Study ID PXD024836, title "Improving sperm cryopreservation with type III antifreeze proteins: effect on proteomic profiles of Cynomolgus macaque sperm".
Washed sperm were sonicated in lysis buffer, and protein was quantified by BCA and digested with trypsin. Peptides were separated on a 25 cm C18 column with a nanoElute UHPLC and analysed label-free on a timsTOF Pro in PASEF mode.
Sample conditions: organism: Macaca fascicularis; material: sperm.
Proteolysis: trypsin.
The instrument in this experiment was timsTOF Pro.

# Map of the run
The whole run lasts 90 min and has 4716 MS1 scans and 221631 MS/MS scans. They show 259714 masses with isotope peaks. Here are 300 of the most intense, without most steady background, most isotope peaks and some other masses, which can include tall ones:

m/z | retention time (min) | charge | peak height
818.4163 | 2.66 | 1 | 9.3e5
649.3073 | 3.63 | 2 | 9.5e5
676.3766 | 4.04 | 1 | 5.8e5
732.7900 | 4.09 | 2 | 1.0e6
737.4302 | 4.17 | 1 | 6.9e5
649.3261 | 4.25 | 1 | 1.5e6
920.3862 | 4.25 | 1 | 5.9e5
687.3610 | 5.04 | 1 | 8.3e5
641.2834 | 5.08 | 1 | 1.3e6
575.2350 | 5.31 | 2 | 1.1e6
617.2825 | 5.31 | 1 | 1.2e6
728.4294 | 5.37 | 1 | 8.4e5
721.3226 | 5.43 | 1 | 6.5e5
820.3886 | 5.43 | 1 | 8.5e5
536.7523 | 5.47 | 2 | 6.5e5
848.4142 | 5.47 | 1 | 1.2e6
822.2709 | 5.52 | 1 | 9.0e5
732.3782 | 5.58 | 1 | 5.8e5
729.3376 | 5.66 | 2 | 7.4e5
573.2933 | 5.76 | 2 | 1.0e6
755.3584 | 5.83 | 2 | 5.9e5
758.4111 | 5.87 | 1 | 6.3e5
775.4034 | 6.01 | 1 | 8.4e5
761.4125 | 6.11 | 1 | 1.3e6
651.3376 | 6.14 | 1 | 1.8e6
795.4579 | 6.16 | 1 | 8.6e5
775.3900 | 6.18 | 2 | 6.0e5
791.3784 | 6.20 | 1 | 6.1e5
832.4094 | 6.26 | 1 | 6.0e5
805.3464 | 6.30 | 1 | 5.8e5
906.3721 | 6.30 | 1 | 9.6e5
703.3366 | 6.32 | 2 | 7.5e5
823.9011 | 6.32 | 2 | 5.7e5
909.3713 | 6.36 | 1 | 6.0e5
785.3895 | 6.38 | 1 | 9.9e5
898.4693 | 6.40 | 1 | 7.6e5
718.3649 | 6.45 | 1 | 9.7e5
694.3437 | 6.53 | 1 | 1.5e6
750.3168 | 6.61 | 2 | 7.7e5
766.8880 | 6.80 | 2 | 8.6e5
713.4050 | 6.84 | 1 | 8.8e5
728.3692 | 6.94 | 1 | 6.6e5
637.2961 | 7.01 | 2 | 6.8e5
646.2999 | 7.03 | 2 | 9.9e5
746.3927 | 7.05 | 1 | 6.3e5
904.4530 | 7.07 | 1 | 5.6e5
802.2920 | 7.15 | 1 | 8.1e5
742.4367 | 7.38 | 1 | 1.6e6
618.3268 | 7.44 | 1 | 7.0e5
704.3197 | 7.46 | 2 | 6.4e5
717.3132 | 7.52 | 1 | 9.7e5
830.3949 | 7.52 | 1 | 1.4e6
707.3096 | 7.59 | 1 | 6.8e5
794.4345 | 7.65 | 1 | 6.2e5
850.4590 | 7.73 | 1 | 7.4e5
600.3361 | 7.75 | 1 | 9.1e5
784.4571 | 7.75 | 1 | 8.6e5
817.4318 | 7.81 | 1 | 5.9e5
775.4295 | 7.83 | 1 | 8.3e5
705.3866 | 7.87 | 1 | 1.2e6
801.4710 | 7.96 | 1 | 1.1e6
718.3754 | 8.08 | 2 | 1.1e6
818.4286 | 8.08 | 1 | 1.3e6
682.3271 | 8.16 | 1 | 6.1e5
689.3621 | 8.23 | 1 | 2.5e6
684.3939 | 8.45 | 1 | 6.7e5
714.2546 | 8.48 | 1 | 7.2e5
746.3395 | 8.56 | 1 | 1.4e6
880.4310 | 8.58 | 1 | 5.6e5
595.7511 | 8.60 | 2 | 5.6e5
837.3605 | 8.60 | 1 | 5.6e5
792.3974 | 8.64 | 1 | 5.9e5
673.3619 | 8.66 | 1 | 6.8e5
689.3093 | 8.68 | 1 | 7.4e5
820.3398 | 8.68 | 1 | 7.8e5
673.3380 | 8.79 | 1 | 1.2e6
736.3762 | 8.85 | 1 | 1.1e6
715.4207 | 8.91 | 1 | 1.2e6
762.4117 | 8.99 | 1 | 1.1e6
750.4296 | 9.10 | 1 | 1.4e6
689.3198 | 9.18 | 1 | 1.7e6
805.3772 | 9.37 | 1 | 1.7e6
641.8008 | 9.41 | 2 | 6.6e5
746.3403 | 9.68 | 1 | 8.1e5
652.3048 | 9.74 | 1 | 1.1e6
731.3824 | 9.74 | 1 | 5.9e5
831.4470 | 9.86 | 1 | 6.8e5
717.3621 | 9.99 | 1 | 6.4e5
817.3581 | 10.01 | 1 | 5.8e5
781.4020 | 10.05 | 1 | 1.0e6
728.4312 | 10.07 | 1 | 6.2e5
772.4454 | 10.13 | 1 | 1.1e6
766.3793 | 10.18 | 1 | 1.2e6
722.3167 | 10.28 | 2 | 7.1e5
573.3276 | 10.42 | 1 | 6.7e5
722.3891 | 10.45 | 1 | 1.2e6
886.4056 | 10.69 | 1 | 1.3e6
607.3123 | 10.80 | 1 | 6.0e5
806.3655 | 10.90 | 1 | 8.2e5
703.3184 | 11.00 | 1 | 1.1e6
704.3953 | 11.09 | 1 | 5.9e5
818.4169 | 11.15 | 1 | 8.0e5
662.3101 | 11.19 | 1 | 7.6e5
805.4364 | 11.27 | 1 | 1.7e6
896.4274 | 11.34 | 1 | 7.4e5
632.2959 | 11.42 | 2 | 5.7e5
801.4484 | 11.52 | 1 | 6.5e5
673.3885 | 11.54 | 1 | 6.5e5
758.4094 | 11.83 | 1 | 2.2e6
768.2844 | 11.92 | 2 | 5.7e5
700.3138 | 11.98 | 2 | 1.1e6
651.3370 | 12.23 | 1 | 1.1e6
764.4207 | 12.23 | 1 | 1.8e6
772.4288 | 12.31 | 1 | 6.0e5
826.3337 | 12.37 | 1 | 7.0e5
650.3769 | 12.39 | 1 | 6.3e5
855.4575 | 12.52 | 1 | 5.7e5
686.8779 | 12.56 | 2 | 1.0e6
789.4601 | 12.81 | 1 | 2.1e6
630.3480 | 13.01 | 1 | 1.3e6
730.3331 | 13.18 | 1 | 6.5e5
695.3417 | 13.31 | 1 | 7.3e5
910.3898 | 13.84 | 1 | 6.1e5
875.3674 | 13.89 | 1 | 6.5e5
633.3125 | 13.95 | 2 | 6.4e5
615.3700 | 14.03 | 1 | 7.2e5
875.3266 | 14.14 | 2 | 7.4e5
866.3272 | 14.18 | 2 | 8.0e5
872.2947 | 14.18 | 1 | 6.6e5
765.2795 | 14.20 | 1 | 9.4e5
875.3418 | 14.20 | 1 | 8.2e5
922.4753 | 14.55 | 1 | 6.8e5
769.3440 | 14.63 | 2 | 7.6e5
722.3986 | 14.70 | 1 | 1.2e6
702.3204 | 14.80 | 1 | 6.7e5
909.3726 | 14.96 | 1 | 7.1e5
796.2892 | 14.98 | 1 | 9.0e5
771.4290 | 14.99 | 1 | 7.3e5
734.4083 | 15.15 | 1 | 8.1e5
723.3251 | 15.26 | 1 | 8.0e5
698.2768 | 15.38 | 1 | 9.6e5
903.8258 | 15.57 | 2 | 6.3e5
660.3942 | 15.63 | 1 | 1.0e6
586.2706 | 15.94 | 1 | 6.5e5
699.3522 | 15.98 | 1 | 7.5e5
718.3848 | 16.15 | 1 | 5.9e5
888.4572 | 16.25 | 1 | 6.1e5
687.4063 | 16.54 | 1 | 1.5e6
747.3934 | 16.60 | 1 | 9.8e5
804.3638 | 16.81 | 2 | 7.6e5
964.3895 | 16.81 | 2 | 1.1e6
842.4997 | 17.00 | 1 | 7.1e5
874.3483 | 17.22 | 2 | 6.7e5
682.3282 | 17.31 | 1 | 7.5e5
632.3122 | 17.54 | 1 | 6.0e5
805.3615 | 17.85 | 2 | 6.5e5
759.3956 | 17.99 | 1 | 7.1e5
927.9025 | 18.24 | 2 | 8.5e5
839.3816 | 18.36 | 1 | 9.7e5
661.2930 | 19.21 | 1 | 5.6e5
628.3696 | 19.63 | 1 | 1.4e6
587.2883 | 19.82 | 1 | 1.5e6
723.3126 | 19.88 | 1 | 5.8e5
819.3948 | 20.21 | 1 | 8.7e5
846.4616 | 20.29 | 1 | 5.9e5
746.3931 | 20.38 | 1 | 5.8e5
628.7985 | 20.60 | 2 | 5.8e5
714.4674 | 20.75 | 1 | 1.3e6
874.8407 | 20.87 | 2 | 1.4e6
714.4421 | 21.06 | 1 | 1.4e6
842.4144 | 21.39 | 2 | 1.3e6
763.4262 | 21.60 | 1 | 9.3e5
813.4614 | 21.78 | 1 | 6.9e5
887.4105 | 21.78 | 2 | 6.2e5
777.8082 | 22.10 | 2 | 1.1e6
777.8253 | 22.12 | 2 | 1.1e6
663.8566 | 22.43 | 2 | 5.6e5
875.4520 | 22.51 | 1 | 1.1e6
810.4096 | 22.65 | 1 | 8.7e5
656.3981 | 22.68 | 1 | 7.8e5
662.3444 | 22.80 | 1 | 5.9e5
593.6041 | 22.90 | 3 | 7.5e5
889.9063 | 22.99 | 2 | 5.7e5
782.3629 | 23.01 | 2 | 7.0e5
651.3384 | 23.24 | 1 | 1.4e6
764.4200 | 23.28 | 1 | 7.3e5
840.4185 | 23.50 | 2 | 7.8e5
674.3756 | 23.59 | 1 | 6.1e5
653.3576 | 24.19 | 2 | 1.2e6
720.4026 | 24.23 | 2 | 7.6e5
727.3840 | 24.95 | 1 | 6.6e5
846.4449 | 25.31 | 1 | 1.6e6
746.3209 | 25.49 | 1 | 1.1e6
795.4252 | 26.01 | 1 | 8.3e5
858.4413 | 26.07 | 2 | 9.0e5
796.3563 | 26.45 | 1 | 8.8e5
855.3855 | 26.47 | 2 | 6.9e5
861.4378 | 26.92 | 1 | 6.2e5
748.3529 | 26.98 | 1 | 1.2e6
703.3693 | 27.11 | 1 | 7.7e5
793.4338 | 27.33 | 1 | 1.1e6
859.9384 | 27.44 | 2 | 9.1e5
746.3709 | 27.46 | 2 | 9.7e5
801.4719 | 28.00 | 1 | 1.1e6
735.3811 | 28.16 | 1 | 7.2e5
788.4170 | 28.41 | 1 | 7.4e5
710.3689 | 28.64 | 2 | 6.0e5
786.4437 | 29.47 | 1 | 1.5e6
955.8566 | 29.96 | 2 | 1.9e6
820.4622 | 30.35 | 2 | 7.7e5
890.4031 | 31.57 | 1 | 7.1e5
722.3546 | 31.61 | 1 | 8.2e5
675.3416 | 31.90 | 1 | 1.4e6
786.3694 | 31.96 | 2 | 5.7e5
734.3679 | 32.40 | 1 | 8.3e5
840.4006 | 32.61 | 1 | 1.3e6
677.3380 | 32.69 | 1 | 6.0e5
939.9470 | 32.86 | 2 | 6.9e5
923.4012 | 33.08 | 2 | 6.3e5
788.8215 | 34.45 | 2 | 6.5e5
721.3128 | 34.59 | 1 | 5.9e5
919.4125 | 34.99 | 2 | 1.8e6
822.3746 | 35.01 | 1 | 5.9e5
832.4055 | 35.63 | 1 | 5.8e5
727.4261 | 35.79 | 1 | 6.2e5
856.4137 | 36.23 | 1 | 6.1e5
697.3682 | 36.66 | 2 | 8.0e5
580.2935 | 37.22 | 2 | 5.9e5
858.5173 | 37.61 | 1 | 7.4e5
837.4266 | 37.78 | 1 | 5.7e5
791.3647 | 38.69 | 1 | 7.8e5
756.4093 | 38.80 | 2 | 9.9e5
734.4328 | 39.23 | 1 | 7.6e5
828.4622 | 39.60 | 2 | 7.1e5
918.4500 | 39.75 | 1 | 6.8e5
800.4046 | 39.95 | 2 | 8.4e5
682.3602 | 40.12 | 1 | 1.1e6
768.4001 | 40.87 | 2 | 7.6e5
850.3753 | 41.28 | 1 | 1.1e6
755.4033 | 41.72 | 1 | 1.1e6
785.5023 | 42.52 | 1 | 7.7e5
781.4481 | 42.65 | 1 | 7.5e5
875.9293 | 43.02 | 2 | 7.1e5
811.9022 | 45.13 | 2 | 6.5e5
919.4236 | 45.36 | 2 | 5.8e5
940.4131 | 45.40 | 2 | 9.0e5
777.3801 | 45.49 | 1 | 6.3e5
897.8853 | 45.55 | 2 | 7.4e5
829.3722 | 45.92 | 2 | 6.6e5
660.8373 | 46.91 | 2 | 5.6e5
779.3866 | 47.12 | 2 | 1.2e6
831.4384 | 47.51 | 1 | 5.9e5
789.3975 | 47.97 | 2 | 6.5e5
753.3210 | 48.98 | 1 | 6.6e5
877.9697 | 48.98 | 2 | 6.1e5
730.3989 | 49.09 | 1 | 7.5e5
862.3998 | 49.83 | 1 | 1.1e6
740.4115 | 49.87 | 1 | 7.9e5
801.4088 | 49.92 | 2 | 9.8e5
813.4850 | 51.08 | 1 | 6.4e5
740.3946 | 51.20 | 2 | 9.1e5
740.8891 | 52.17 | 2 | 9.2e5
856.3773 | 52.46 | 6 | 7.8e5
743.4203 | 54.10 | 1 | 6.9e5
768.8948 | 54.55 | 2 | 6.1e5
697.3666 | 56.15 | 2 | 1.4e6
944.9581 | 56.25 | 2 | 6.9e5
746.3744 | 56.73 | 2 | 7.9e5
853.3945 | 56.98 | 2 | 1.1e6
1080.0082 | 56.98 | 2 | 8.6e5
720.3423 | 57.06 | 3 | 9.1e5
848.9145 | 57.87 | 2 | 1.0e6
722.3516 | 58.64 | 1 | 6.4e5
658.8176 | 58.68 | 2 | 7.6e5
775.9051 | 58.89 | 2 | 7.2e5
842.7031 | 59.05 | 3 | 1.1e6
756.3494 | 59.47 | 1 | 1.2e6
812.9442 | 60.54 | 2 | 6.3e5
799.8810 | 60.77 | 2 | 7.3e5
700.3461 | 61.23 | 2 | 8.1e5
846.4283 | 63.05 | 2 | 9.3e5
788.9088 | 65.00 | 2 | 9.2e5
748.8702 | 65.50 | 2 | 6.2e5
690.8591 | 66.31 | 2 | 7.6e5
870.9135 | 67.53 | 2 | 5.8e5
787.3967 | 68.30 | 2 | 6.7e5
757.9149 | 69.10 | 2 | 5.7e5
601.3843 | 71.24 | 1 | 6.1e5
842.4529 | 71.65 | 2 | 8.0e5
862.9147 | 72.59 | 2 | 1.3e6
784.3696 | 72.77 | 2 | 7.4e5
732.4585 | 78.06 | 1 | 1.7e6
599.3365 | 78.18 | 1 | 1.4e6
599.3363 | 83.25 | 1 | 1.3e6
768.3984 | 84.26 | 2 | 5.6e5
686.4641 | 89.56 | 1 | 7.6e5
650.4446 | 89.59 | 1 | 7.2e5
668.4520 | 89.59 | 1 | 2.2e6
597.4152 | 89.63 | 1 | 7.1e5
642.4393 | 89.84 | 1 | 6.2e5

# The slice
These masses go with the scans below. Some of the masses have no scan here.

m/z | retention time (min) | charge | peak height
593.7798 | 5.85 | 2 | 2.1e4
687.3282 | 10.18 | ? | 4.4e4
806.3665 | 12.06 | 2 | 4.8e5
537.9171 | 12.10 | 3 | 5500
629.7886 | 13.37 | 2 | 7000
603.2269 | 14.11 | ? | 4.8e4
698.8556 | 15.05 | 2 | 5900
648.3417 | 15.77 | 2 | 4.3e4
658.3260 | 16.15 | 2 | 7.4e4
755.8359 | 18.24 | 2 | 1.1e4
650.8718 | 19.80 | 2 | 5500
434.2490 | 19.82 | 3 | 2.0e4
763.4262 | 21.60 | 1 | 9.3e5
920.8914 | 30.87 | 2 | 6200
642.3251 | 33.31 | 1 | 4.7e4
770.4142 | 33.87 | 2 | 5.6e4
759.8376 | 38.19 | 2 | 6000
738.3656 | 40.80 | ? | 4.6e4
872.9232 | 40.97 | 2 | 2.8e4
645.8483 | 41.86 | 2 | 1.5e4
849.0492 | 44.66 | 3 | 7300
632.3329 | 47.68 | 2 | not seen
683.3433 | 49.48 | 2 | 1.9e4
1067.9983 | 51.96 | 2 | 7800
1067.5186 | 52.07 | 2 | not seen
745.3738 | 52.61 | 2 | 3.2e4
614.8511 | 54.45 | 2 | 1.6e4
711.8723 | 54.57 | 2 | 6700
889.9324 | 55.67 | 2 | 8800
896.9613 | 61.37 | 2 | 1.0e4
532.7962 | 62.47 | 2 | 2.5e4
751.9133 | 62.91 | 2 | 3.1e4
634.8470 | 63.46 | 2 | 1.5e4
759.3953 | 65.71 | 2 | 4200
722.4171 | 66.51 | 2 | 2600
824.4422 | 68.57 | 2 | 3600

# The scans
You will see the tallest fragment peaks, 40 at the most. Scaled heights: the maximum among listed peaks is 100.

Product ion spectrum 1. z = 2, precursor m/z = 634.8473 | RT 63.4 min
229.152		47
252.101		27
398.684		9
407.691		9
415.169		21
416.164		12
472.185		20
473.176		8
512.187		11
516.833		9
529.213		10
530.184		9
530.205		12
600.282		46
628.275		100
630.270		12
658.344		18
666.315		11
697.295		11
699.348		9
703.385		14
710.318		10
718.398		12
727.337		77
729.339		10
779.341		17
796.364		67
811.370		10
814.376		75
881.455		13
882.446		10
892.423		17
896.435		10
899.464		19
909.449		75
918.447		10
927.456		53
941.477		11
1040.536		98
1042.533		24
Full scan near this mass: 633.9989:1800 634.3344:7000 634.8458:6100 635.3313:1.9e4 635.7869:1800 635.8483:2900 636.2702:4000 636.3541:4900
Peak identities:
* 229.152 = y2
* 252.101 = b2
* 415.169 = b3
* 472.185 = b4
* 529.213 = b5
* 628.275 = b6
* 727.337 = b7
* 814.376 = b8
* 407.691 = b8(2+)
* 927.456 = b9
* 1040.536 = b10
* 512.187 = b5-NH3
* 710.318 = b7-NH3
* 796.364 = b8-H2O
* 398.684 = b8-H2O(2+)
* 909.449 = b9-H2O
* 600.282 = a6
* 699.348 = a7
* 899.464 = a9
Match: NHYGGVVSLIPL
Confidence: 50%
Lower-ranked matches: NHYGGVVSLIPI (50%)
I/L variants: identical fragment masses.

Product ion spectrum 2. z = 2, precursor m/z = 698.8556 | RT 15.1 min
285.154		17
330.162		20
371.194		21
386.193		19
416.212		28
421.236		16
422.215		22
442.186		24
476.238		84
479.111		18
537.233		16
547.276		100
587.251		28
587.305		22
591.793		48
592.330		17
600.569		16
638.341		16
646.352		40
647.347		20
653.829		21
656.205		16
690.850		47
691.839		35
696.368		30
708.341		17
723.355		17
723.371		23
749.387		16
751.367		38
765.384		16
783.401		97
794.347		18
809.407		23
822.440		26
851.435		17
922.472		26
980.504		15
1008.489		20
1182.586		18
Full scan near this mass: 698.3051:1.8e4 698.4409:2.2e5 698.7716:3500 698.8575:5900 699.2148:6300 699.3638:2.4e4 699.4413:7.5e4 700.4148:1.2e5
Peak identities:
* 476.238 = y4
* 547.276 = y5
* 646.352 = y6
* 783.401 = y7
* 1182.586 = y11
* 591.793 = y11(2+)
* 330.162 = b3
* 751.367 = b7
* 1008.489 = b10
* 765.384 = y7-H2O
* 723.371 = a7
* 980.504 = a10
* 285.154 = int NGL
Match: TLDNGLHVASQNK
Confidence: 99%
Lower-ranked matches: n/a

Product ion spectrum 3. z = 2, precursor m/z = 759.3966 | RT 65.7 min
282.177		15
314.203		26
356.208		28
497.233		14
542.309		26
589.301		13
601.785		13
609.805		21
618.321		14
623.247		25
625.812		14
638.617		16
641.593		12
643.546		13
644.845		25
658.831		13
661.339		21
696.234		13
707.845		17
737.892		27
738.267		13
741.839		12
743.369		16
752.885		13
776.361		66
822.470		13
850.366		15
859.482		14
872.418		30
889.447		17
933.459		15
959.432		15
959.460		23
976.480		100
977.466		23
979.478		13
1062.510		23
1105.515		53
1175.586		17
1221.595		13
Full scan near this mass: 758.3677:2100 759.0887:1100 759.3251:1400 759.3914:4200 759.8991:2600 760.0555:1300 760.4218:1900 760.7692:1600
Peak identities:
* 661.339 = y4
* 776.361 = y5
* 889.447 = y6
* 976.480 = y7
* 1105.515 = y8
* 609.805 = y9(2+)
* 542.309 = b5
* 872.418 = y6-NH3
* 959.460 = y7-NH3
* 282.177 = b3-H2O
* 314.203 = int SIL
Match: VSILESLDK[+43.0058]WER
Confidence: 85%
Lower-ranked matches: n/a

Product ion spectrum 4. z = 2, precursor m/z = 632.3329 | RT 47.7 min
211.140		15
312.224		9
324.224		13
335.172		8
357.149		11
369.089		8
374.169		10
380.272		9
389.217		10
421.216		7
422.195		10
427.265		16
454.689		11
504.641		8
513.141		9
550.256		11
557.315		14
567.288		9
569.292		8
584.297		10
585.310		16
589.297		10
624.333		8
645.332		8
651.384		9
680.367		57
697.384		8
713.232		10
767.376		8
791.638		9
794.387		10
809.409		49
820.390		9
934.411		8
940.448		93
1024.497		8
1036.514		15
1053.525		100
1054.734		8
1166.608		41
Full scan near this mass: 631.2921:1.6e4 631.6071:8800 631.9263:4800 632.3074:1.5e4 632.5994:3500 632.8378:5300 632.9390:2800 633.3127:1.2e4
Peak identities:
* 567.288 = y4
* 680.367 = y5
* 809.409 = y6
* 940.448 = y7
* 1053.525 = y8
* 1166.608 = y9
* 211.140 = b2
* 324.224 = b3
* 584.297 = b5
* 697.384 = b6
* 421.216 = y3-H2O
* 422.195 = y3-NH3
* 550.256 = y4-NH3
* 1036.514 = y8-NH3
* 374.169 = int LME
Match: PILMELQTYR
Confidence: 99%
Lower-ranked matches: n/a

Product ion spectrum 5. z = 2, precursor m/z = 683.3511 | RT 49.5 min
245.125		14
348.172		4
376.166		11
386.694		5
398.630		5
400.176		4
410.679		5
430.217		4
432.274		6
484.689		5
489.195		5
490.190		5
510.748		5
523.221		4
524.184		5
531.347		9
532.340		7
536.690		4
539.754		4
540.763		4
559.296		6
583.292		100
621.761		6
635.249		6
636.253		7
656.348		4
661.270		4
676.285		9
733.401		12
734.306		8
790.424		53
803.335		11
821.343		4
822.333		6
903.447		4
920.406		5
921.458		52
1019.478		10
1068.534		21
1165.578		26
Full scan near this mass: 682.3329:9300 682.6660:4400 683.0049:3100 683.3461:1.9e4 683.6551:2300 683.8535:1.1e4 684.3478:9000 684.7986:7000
Peak identities:
* 432.274 = y4
* 531.347 = y5
* 733.401 = y7
* 790.424 = y8
* 921.458 = y9
* 1068.534 = y10
* 1165.578 = y11
* 583.292 = y11(2+)
* 903.447 = y9-H2O
* 245.125 = int PF
* 376.166 = int PFM
Match: SIPFMGSDVSVVK
Confidence: 99%
Lower-ranked matches: n/a

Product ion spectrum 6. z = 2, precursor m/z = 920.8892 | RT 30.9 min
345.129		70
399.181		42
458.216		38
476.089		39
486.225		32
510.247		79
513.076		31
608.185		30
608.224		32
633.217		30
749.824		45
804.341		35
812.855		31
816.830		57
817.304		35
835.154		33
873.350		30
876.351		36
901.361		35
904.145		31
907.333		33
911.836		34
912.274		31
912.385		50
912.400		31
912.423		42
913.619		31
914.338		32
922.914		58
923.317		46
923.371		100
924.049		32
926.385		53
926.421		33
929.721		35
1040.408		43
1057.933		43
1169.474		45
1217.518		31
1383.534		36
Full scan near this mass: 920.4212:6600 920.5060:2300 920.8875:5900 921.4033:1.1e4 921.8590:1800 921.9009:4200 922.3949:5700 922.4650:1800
Peak identities:
* 510.247 = y4
* 1040.408 = y8
* 812.855 = y13(2+)
* 458.216 = b4
* 804.341 = y13-NH3(2+)
* 912.385 = prec-NH3(2+)
Match: SEQLSQQDHYDFGMR
Confidence: 45%
Lower-ranked matches: n/a

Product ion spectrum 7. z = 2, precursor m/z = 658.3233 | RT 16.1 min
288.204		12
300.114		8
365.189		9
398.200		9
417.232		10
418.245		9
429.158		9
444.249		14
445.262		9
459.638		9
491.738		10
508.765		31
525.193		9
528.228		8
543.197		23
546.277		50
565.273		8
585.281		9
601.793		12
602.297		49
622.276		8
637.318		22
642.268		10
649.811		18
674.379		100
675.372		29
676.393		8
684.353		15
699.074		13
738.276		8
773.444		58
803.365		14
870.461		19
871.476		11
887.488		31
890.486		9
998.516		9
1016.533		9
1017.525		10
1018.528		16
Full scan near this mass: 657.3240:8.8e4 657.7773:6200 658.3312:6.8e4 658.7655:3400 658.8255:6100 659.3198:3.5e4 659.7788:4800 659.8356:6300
Peak identities:
* 288.204 = y2
* 546.277 = y4
* 674.379 = y5
* 773.444 = y6
* 887.488 = y7
* 444.249 = y7(2+)
* 1016.533 = y8
* 508.765 = y8(2+)
* 601.793 = y10(2+)
* 300.114 = b3
* 429.158 = b4
* 543.197 = b5
* 642.268 = b6
* 870.461 = y7-NH3
* 998.516 = y8-H2O
* 525.193 = b5-H2O
* 649.811 = prec-NH3(2+)
Match: [+42.0106]-AGEENVKEELR
Confidence: 99%
Lower-ranked matches: n/a

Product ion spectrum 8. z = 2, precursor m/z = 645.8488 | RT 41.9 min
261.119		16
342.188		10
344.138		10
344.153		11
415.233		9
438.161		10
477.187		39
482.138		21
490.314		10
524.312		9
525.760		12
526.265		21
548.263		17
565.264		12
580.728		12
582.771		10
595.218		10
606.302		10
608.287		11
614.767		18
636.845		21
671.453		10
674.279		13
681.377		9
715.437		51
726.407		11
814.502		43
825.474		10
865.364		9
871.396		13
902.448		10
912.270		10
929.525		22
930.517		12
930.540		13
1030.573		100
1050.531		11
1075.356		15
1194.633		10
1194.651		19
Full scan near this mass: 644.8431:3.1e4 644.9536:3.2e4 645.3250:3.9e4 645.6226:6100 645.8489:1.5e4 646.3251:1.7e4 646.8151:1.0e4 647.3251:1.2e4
Peak identities:
* 715.437 = y6
* 814.502 = y7
* 929.525 = y8
* 1030.573 = y9
* 261.119 = b2
* 477.187 = b4
* 902.448 = b8
* 344.153 = b3-H2O
* 636.845 = prec-H2O(2+)
Match: PYTDVNIVTIR
Confidence: 99%
Lower-ranked matches: n/a

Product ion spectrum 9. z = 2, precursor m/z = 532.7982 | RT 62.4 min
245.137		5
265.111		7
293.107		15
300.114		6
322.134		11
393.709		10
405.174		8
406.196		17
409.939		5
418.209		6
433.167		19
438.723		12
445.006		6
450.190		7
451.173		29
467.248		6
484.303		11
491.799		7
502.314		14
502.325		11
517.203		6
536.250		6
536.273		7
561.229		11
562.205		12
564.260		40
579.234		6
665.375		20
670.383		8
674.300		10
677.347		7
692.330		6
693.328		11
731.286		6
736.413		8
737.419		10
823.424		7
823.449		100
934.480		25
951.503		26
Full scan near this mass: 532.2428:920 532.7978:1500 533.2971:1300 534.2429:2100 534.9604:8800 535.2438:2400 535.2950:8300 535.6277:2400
Peak identities:
* 502.325 = y4
* 665.375 = y5
* 736.413 = y6
* 823.449 = y7
* 951.503 = y8
* 692.330 = b6
* 484.303 = y4-H2O
* 934.480 = y8-NH3
* 467.248 = y8-H2O(2+)
* 674.300 = b6-H2O
* 322.134 = int SAY
* 450.190 = int QSAY
Match: IQSAYEIIK
Confidence: 99%
Lower-ranked matches: n/a

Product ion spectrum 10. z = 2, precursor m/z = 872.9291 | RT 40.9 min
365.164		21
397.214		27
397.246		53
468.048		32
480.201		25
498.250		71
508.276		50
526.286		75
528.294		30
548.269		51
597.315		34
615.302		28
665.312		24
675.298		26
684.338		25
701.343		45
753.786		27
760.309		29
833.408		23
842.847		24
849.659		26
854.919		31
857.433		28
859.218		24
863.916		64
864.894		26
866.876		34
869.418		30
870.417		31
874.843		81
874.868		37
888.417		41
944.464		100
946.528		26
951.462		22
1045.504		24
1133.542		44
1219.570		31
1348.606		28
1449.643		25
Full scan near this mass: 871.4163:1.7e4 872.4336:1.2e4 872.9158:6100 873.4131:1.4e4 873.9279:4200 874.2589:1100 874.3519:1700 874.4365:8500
Peak identities:
* 498.250 = y4
* 597.315 = y5
* 857.433 = y7
* 944.464 = y8
* 1045.504 = y9
* 1219.570 = y11
* 1348.606 = y12
* 1449.643 = y13
* 397.246 = b4
* 526.286 = b5
* 888.417 = b9
* 508.276 = b5-H2O
* 870.417 = b9-H2O
* 863.916 = prec-H2O(2+)
* 548.269 = int PYVTS
Match: PVVTESSTSPYVTSYK
Confidence: 99%
Lower-ranked matches: n/a

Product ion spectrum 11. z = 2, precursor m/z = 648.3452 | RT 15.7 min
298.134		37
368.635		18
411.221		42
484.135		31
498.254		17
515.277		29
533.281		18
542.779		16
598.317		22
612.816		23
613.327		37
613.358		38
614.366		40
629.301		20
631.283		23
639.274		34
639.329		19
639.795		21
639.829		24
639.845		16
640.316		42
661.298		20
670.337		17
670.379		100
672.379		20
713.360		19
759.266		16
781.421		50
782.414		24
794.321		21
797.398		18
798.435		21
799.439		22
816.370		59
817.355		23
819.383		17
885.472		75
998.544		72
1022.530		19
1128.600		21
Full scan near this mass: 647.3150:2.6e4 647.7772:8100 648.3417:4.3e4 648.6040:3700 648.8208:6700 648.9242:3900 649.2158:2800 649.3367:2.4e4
Peak identities:
* 613.358 = y5
* 670.379 = y6
* 798.435 = y7
* 885.472 = y8
* 998.544 = y9
* 612.816 = y11(2+)
* 298.134 = b3
* 411.221 = b4
* 498.254 = b5
* 781.421 = y7-NH3
* 639.329 = prec-H2O(2+)
* 639.845 = prec-NH3(2+)
* 639.829 = prec-H2O(2+)+i
Match: APELSQGPQLQK
Confidence: 90%
Lower-ranked matches: n/a

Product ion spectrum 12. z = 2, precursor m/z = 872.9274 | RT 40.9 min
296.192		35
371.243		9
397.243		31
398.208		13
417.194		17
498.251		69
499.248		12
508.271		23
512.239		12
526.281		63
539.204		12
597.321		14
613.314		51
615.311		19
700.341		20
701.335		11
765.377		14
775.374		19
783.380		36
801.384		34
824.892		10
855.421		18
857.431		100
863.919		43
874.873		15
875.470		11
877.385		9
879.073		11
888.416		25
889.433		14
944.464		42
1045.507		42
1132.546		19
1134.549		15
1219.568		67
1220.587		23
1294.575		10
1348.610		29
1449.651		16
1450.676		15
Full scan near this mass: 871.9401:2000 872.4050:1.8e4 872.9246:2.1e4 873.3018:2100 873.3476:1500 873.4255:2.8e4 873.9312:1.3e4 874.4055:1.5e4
Same precursor as scan 10 and at about the same time. Shared peaks include scan 10's y4, y5, y7, y8, y9, y11, y12 and y13.
Peak identities:
* 498.251 = y4
* 597.321 = y5
* 857.431 = y7
* 944.464 = y8
* 1045.507 = y9
* 1132.546 = y10
* 1219.568 = y11
* 1348.610 = y12
* 1449.651 = y13
* 296.192 = b3
* 397.243 = b4
* 526.281 = b5
* 613.314 = b6
* 700.341 = b7
* 801.384 = b8
* 888.416 = b9
* 508.271 = b5-H2O
* 783.380 = b8-H2O
* 863.919 = prec-H2O(2+)
* 417.194 = int VTES
Match: PVVTESSTSPYVTSYK
Confidence: 99%
Lower-ranked matches: n/a

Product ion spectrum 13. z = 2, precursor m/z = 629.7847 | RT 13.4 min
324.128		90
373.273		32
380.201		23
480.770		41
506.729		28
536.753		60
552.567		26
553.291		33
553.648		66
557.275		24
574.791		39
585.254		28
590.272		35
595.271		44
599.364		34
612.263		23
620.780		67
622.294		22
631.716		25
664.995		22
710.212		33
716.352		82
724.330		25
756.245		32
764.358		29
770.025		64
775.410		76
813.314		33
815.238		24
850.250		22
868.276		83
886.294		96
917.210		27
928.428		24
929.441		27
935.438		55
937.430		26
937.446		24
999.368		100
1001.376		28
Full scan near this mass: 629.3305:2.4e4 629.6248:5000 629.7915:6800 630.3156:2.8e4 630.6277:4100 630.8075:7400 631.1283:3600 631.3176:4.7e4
Peak identities:
* 373.273 = y3
* 775.410 = y7
* 935.438 = y8
* 536.753 = y9(2+)
* 324.128 = b3
* 815.238 = b7
* 886.294 = b8
* 999.368 = b9
* 585.254 = y10-H2O(2+)
* 710.212 = b6-H2O
* 868.276 = b8-H2O
* 620.780 = prec-H2O(2+)
Match: ADHC[+57.0215]EDSAILK
Confidence: 99%
Lower-ranked matches: n/a

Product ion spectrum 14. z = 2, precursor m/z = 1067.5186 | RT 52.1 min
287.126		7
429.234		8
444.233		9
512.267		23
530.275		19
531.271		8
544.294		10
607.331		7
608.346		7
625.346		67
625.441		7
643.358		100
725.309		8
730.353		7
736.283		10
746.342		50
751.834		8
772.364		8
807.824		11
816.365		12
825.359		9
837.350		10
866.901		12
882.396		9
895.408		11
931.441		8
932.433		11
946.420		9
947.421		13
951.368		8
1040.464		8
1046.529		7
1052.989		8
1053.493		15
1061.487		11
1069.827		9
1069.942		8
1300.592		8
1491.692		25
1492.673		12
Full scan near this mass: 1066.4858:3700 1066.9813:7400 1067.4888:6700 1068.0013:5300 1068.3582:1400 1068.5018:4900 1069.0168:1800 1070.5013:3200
Peak identities:
* 837.350 = y8
* 1491.692 = y14
* 746.342 = y14(2+)
* 429.234 = b4
* 530.275 = b5
* 643.358 = b6
* 512.267 = b5-H2O
* 625.346 = b6-H2O
Match: LTVDTLPPLSPYDSSDTNAK
Confidence: 60%
Lower-ranked matches: n/a

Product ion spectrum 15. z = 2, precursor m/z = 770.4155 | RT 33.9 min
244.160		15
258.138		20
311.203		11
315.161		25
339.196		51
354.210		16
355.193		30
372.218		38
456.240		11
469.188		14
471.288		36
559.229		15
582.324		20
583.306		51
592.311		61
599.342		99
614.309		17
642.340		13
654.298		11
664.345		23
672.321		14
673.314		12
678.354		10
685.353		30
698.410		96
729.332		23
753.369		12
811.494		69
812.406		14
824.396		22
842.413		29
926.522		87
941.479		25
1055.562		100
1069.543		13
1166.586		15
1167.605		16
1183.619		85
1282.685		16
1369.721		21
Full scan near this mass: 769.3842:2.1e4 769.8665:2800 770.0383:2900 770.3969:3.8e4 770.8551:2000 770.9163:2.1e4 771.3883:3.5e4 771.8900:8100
Peak identities:
* 244.160 = y2
* 372.218 = y3
* 471.288 = y4
* 599.342 = y5
* 698.410 = y6
* 811.494 = y7
* 926.522 = y8
* 1055.562 = y9
* 1183.619 = y10
* 592.311 = y10(2+)
* 1282.685 = y11
* 1369.721 = y12
* 685.353 = y12(2+)
* 258.138 = b3
* 614.309 = b6
* 729.332 = b7
* 842.413 = b8
* 941.479 = b9
* 1069.543 = b10
* 354.210 = y3-H2O
* 355.193 = y3-NH3
* 582.324 = y5-NH3
* 1166.586 = y10-NH3
* 583.306 = y10-H2O(2+)
* 339.196 = b4-H2O
* 824.396 = b8-H2O
* 315.161 = int SVQ
* 456.240 = int DLVQ
Match: AVSVQEDLVQVQPK
Confidence: 99%
Lower-ranked matches: n/a

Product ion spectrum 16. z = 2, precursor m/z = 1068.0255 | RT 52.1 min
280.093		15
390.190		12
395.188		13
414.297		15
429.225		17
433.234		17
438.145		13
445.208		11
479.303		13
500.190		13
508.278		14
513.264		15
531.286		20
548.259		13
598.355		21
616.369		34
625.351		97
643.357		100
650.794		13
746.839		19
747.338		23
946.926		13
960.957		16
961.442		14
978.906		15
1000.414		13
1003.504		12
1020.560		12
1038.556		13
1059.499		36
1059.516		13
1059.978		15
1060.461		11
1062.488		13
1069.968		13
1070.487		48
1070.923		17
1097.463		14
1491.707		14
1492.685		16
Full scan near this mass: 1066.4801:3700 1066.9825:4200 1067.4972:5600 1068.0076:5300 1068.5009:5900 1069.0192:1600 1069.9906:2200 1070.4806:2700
Peak identities:
* 433.234 = y4
* 548.259 = y5
* 1000.414 = y9
* 1097.463 = y10
* 1491.707 = y14
* 429.225 = b4
* 643.357 = b6
* 625.351 = b6-H2O
Match: LTVDTLPPLSPYDSSDTNAK at M+1
Confidence: 75%
Lower-ranked matches: n/a

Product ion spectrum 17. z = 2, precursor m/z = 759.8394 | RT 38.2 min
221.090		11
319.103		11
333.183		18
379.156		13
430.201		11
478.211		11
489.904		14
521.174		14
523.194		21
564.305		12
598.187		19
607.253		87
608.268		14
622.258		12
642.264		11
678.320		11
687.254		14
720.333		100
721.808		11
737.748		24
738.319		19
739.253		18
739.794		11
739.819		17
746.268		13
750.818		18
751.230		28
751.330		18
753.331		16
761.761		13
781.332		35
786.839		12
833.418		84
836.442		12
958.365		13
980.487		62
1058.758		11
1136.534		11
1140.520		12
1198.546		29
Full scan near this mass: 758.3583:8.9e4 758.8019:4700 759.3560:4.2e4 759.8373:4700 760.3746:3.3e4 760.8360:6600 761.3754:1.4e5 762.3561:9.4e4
Peak identities:
* 333.183 = y3
* 607.253 = y5
* 720.333 = y6
* 833.418 = y7
* 980.487 = y8
* 1140.520 = y9
* 221.090 = b2
* 379.156 = b4
* 430.201 = y4-NH3
* 521.174 = b5-H2O
* 781.332 = b7-H2O
* 751.330 = prec-NH3(2+)
* 319.103 = int TGC[+57.0215]
Match: YGTGC[+57.0215]FLLC[+57.0215]NTGR
Confidence: 98%
Lower-ranked matches: n/a

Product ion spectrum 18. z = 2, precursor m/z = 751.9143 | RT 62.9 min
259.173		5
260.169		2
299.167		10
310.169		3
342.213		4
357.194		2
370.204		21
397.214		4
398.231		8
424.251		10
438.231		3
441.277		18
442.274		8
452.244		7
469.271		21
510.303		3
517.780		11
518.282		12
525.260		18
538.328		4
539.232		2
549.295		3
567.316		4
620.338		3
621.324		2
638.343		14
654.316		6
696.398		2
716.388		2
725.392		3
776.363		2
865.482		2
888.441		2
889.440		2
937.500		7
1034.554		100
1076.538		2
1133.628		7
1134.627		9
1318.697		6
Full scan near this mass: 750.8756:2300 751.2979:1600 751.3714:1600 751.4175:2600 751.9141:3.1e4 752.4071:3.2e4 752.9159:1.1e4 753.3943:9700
Peak identities:
* 310.169 = y2
* 438.231 = y3
* 525.260 = y4
* 638.343 = y5
* 937.500 = y7
* 1034.554 = y8
* 517.780 = y8(2+)
* 1133.628 = y9
* 567.316 = y9(2+)
* 1318.697 = y11
* 716.388 = y12(2+)
* 370.204 = b4
* 469.271 = b5
* 865.482 = b8
* 620.338 = y5-H2O
* 452.244 = b5-NH3
* 549.295 = b6-NH3
* 441.277 = a5
* 299.167 = int LGQ
* 510.303 = int PWLL
* 725.392 = int PWLLSQ
* 518.282 = y8(2+)+i
* 1134.627 = y9+i
Match: ALGQVPWLLSQYK
Confidence: 99%
Lower-ranked matches: n/a

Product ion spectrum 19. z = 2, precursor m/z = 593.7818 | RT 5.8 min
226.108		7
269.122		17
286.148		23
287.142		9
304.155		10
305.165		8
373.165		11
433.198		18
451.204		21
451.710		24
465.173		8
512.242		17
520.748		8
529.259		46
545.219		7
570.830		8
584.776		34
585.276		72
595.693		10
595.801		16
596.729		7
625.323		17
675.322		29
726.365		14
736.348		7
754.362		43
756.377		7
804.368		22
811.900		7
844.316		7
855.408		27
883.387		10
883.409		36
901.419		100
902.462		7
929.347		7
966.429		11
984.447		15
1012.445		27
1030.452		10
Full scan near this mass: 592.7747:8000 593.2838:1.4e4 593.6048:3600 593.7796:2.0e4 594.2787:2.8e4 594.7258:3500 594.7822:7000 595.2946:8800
Peak identities:
* 304.155 = y2
* 433.198 = y3
* 675.322 = y5
* 804.368 = y6
* 901.419 = y7
* 451.204 = y7(2+)
* 529.259 = y8(2+)
* 286.148 = b2
* 512.242 = b4
* 625.323 = b5
* 754.362 = b6
* 883.409 = b7
* 1012.445 = b8
* 545.219 = y4-NH3
* 520.748 = y8-NH3(2+)
* 269.122 = b2-NH3
* 736.348 = b6-H2O
* 726.365 = a6
* 855.408 = a7
* 984.447 = a8
* 584.776 = prec-H2O(2+)
* 585.276 = prec-NH3(2+)
* 451.710 = y7(2+)+i
Match: ERPELEEER
Confidence: 99%
Lower-ranked matches: n/a

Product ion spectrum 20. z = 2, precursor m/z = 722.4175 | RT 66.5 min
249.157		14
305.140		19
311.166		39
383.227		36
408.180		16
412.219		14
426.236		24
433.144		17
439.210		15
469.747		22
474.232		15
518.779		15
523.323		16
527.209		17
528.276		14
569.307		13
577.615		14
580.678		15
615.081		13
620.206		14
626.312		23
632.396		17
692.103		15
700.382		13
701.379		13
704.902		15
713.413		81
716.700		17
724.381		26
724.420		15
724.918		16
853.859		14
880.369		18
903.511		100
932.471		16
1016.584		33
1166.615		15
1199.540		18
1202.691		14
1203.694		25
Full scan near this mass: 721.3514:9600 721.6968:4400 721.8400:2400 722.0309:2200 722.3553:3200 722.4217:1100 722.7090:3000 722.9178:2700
Peak identities:
* 632.396 = y6
* 903.511 = y9
* 1016.584 = y10
* 1202.691 = y12
* 311.166 = b3-H2O
* 523.323 = b5-H2O
* 724.381 = b7-NH3
* 713.413 = prec-H2O(2+)
Match: QISVLEAATASILK
Confidence: 90%
Lower-ranked matches: n/a

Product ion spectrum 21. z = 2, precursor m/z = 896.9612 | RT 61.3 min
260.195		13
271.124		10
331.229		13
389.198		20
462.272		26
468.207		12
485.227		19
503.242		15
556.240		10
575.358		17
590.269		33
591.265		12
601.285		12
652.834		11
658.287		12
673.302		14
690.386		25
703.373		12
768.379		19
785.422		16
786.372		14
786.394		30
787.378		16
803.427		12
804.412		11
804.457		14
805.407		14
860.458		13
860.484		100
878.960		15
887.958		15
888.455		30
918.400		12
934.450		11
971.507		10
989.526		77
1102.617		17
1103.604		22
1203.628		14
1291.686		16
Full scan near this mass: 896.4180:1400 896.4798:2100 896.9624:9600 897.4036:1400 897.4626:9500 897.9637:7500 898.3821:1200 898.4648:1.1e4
Peak identities:
* 260.195 = y2
* 331.229 = y3
* 462.272 = y4
* 575.358 = y5
* 690.386 = y6
* 860.484 = y8
* 989.526 = y9
* 1102.617 = y10
* 389.198 = b4
* 503.242 = b5
* 590.269 = b6
* 804.412 = b8
* 971.507 = y9-H2O
* 485.227 = b5-H2O
* 673.302 = b7-H2O
* 786.394 = b8-H2O
* 787.378 = b8-NH3
* 887.958 = prec-H2O(2+)
* 888.455 = prec-NH3(2+)
Match: STLSNSTIEGIDIMAIK
Confidence: 99%
Lower-ranked matches: n/a

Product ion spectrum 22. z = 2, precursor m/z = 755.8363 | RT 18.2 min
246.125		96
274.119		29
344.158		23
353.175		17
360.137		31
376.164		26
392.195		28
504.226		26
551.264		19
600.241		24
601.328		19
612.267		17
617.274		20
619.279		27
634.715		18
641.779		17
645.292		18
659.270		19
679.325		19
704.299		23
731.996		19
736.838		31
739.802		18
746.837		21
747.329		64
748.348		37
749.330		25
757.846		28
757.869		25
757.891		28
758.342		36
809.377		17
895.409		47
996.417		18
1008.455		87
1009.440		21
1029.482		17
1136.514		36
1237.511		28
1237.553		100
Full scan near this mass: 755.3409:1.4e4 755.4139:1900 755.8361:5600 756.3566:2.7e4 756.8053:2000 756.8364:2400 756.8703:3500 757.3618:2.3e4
Peak identities:
* 551.264 = y4
* 679.325 = y5
* 1008.455 = y8
* 1136.514 = y9
* 1237.553 = y10
* 619.279 = y10(2+)
* 274.119 = b2
* 617.274 = b5
* 704.299 = b6
* 600.241 = b5-NH3
* 246.125 = a2
* 746.837 = prec-H2O(2+)
* 747.329 = prec-NH3(2+)
Match: C[+57.0215]ITQNSQQC[+57.0215]MLK
Confidence: 99%
Lower-ranked matches: n/a

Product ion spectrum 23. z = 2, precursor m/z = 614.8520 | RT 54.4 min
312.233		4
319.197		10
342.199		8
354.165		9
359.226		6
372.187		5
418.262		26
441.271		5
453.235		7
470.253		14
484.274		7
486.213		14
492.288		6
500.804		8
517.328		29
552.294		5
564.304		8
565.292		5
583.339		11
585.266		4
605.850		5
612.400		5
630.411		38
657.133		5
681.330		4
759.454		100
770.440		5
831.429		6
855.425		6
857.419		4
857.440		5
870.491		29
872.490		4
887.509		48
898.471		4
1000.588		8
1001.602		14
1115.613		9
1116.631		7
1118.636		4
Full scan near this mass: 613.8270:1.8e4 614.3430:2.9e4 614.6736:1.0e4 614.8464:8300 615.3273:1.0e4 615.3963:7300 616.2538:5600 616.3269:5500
Peak identities:
* 319.197 = y3
* 418.262 = y4
* 517.328 = y5
* 630.411 = y6
* 759.454 = y7
* 887.509 = y8
* 1000.588 = y9
* 500.804 = y9(2+)
* 1115.613 = y10
* 342.199 = b3
* 470.253 = b4
* 612.400 = y6-H2O
* 870.491 = y8-NH3
* 492.288 = y9-NH3(2+)
* 453.235 = b4-NH3
* 605.850 = prec-H2O(2+)
* 484.274 = int LQEL
* 486.213 = int DLQE
Match: LDLQELVVATK
Confidence: 99%
Lower-ranked matches: n/a

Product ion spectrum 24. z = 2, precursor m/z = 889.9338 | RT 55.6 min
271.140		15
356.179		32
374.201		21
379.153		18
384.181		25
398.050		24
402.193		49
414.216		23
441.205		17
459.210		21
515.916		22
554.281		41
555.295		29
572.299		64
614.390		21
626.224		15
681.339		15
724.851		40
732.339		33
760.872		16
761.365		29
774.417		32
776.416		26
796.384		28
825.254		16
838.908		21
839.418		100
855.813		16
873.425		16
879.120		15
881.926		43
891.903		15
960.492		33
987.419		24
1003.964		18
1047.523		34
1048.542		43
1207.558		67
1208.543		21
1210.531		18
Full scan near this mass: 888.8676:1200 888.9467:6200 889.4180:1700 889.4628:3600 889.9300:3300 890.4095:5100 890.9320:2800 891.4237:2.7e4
Peak identities:
* 614.390 = y5
* 774.417 = y6
* 960.492 = y7
* 1047.523 = y8
* 1207.558 = y9
* 724.851 = y12(2+)
* 402.193 = b5
* 459.210 = b6
* 572.299 = b7
* 384.181 = b5-H2O
* 441.205 = b6-H2O
* 554.281 = b7-H2O
* 987.419 = b10-H2O
* 374.201 = a5
Match: STAAAGLC[+57.0215]SWC[+57.0215]INIVR
Confidence: 90%
Lower-ranked matches: n/a

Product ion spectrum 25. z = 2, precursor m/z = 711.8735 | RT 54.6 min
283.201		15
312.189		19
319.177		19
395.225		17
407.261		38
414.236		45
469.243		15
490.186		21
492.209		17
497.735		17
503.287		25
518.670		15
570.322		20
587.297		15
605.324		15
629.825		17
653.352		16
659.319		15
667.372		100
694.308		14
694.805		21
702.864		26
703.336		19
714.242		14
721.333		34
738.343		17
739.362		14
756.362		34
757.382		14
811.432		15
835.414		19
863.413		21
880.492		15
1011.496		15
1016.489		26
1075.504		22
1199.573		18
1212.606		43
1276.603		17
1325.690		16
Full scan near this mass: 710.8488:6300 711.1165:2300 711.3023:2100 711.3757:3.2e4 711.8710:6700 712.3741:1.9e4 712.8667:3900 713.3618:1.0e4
Peak identities:
* 407.261 = y3
* 570.322 = y4
* 667.372 = y5
* 1212.606 = y10
* 1325.690 = y11
* 312.189 = b3
* 756.362 = b7
* 1016.489 = b9
* 395.225 = b4-H2O
* 835.414 = b8-H2O
* 702.864 = prec-H2O(2+)
Match: PLTTVEDPYLFK
Confidence: 99%
Lower-ranked matches: n/a

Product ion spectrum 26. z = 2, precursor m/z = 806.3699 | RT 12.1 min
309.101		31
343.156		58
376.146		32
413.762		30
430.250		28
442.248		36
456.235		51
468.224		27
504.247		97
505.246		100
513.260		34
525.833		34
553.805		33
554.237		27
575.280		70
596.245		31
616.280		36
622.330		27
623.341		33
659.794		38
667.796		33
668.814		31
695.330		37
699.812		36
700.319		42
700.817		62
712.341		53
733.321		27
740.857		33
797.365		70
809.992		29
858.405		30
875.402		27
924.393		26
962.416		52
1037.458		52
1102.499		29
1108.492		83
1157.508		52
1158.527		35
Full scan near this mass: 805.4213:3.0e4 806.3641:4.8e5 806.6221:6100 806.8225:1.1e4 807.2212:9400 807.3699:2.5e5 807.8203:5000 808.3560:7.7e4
Peak identities:
* 504.247 = y4
* 575.280 = y5
* 712.341 = y6
* 875.402 = y7
* 962.416 = y8
* 699.812 = y12(2+)
* 343.156 = b3
* 456.235 = b4
* 513.260 = b5
* 1037.458 = b9
* 1108.492 = b10
* 667.796 = b12(2+)
* 733.321 = b13(2+)
* 740.857 = y13-NH3(2+)
* 797.365 = prec-H2O(2+)
* 700.319 = y12(2+)+i
* 700.817 = y12(2+)+2i
Match: NVEIGHSYHAPEMK
Confidence: 99%
Lower-ranked matches: n/a

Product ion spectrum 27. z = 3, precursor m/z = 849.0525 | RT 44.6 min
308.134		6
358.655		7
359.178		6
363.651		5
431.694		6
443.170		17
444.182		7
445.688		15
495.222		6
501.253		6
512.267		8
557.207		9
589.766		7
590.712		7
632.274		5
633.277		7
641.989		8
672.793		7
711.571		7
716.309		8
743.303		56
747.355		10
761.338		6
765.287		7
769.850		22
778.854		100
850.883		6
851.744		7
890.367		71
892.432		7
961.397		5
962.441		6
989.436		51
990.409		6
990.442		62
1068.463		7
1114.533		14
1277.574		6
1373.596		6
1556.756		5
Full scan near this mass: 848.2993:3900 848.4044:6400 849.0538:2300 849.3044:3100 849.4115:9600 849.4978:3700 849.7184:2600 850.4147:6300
Peak identities:
* 512.267 = y4
* 1114.533 = y9
* 778.854 = y13(2+)
* 743.303 = b6
* 890.367 = b7
* 445.688 = b7(2+)
* 989.436 = b8
* 495.222 = b8(2+)
* 716.309 = b12(2+)
* 769.850 = y13-H2O(2+)
* 443.170 = int PSEE
* 990.442 = b8+i
Match: AHQYDQFVPSEENM[+15.9949]DLLTTYK
Confidence: 90%
Lower-ranked matches: n/a

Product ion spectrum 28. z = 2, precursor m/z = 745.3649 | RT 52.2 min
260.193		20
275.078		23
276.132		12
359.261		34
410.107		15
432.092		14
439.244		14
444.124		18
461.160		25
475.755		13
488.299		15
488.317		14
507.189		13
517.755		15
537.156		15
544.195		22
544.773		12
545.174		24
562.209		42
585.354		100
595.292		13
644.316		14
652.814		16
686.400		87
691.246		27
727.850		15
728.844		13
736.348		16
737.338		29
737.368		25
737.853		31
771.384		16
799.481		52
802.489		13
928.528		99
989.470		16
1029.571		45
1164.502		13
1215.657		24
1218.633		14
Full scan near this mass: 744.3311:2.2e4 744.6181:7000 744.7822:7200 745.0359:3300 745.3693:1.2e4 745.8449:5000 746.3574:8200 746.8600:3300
Peak identities:
* 260.193 = y2
* 359.261 = y3
* 488.299 = y4
* 585.354 = y5
* 686.400 = y6
* 799.481 = y7
* 928.528 = y8
* 1029.571 = y9
* 1215.657 = y10
* 275.078 = b2
* 461.160 = b3
* 562.209 = b4
* 691.246 = b5
* 444.124 = b3-NH3
* 544.195 = b4-H2O
* 545.174 = b4-NH3
* 736.348 = prec-H2O(2+)
Match: C[+57.0215]NWTELTPEVLK
Confidence: 99%
Lower-ranked matches: n/a

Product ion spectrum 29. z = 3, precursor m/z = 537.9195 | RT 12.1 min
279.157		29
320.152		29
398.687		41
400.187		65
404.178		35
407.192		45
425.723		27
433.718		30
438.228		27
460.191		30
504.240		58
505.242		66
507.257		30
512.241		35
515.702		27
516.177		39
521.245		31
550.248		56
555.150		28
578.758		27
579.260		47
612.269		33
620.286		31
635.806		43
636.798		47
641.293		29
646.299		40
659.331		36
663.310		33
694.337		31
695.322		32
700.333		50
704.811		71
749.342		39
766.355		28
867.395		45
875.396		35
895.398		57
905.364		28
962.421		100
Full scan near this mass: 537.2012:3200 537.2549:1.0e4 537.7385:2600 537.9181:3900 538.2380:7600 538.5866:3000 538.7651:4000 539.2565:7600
Same neutral mass as scan 26, at another charge and at about the same time. Shared peaks include scan 26's y4, y7 and y8.
Peak identities:
* 407.192 = y3
* 504.240 = y4
* 875.396 = y7
* 962.421 = y8
* 550.248 = y9(2+)
* 578.758 = y10(2+)
* 749.342 = y13(2+)
* 438.228 = b4-H2O
Match: NVEIGHSYHAPEMK
Confidence: 90%
Lower-ranked matches: n/a

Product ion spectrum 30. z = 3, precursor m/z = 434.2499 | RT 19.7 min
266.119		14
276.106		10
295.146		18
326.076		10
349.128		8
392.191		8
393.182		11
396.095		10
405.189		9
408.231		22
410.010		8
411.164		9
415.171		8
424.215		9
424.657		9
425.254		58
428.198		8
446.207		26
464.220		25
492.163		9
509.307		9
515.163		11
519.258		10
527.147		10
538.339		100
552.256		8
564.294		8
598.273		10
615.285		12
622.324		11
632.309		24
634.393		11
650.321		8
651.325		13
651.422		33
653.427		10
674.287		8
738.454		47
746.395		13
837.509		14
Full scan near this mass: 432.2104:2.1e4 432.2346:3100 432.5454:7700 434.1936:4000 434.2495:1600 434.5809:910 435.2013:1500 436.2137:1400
Peak identities:
* 425.254 = y3
* 538.339 = y4
* 651.422 = y5
* 738.454 = y6
* 837.509 = y7
* 266.119 = b3
* 464.220 = b5
* 650.321 = b7
* 295.146 = y2-NH3
* 408.231 = y3-NH3
* 634.393 = y5-NH3
* 509.307 = y9-H2O(2+)
* 446.207 = b5-H2O
* 632.309 = b7-H2O
* 622.324 = a7
* 393.182 = int HGPT
Match: AHGPTVSLLLHR
Confidence: 99%
Lower-ranked matches: n/a

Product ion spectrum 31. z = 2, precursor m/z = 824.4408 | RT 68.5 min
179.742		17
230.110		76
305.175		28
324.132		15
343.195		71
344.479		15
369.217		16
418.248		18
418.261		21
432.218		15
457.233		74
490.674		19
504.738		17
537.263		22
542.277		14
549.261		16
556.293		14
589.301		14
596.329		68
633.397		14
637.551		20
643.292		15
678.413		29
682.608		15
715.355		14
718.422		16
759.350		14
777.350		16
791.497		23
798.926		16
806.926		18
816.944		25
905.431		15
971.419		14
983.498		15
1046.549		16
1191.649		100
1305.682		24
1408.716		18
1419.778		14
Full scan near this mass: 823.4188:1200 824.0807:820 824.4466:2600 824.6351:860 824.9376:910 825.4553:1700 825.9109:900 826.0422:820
Peak identities:
* 305.175 = y3
* 418.261 = y4
* 678.413 = y6
* 791.497 = y7
* 1191.649 = y11
* 596.329 = y11(2+)
* 1305.682 = y12
* 230.110 = b2
* 343.195 = b3
* 457.233 = b4
* 537.263 = b5-NH3
Match: TQLNPESSLFIIASK
Confidence: 90%
Lower-ranked matches: n/a

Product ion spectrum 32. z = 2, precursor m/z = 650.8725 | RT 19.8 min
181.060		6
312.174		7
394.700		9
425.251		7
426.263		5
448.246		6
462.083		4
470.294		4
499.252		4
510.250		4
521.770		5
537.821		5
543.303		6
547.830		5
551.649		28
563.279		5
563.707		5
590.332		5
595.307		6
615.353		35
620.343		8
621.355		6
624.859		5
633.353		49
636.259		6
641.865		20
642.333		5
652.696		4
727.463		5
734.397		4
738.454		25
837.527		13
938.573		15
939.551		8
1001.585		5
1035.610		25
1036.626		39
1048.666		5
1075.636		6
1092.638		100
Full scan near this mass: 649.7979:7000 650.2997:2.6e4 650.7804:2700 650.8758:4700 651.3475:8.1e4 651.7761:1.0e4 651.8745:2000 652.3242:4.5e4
Same neutral mass as scan 30, at another charge and at about the same time. Shared peaks include scan 30's y3, y6 and y7.
Peak identities:
* 312.174 = y2
* 425.251 = y3
* 738.454 = y6
* 837.527 = y7
* 938.573 = y8
* 1035.610 = y9
* 1092.638 = y10
* 615.353 = y11(2+)
* 563.279 = b6
* 537.821 = y10-H2O(2+)
* 641.865 = prec-H2O(2+)
Match: AHGPTVSLLLHR
Confidence: 99%
Lower-ranked matches: n/a

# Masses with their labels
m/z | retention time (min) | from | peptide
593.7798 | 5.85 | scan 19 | ERPELEEER
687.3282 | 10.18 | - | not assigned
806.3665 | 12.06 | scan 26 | NVEIGHSYHAPEMK
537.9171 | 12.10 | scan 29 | NVEIGHSYHAPEMK
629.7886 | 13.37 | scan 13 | ADHC[+57.0215]EDSAILK
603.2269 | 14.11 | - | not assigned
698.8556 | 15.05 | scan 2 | TLDNGLHVASQNK
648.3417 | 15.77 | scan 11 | APELSQGPQLQK
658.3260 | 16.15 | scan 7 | [+42.0106]-AGEENVKEELR
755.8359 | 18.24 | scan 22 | C[+57.0215]ITQNSQQC[+57.0215]MLK
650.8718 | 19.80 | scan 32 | AHGPTVSLLLHR
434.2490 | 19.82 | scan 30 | AHGPTVSLLLHR
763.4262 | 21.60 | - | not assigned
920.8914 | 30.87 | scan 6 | SEQLSQQDHYDFGMR (only a guess)
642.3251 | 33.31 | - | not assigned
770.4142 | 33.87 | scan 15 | AVSVQEDLVQVQPK
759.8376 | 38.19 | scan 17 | YGTGC[+57.0215]FLLC[+57.0215]NTGR
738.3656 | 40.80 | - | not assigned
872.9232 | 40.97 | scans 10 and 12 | PVVTESSTSPYVTSYK
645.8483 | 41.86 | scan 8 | PYTDVNIVTIR
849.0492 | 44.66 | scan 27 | AHQYDQFVPSEENM[+15.9949]DLLTTYK
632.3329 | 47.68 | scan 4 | PILMELQTYR
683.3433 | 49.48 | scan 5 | SIPFMGSDVSVVK
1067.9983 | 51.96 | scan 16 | LTVDTLPPLSPYDSSDTNAK at M+1 (uncertain)
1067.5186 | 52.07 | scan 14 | LTVDTLPPLSPYDSSDTNAK (uncertain)
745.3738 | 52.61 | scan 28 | C[+57.0215]NWTELTPEVLK
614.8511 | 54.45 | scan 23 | LDLQELVVATK
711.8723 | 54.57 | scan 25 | PLTTVEDPYLFK
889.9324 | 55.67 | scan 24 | STAAAGLC[+57.0215]SWC[+57.0215]INIVR
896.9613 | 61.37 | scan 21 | STLSNSTIEGIDIMAIK
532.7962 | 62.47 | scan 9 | IQSAYEIIK
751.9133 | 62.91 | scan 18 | ALGQVPWLLSQYK
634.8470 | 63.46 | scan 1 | NHYGGVVSLIPL (I or L uncertain)
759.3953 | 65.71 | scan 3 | VSILESLDK[+43.0058]WER
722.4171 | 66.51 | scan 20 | QISVLEAATASILK
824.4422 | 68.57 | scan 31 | TQLNPESSLFIIASK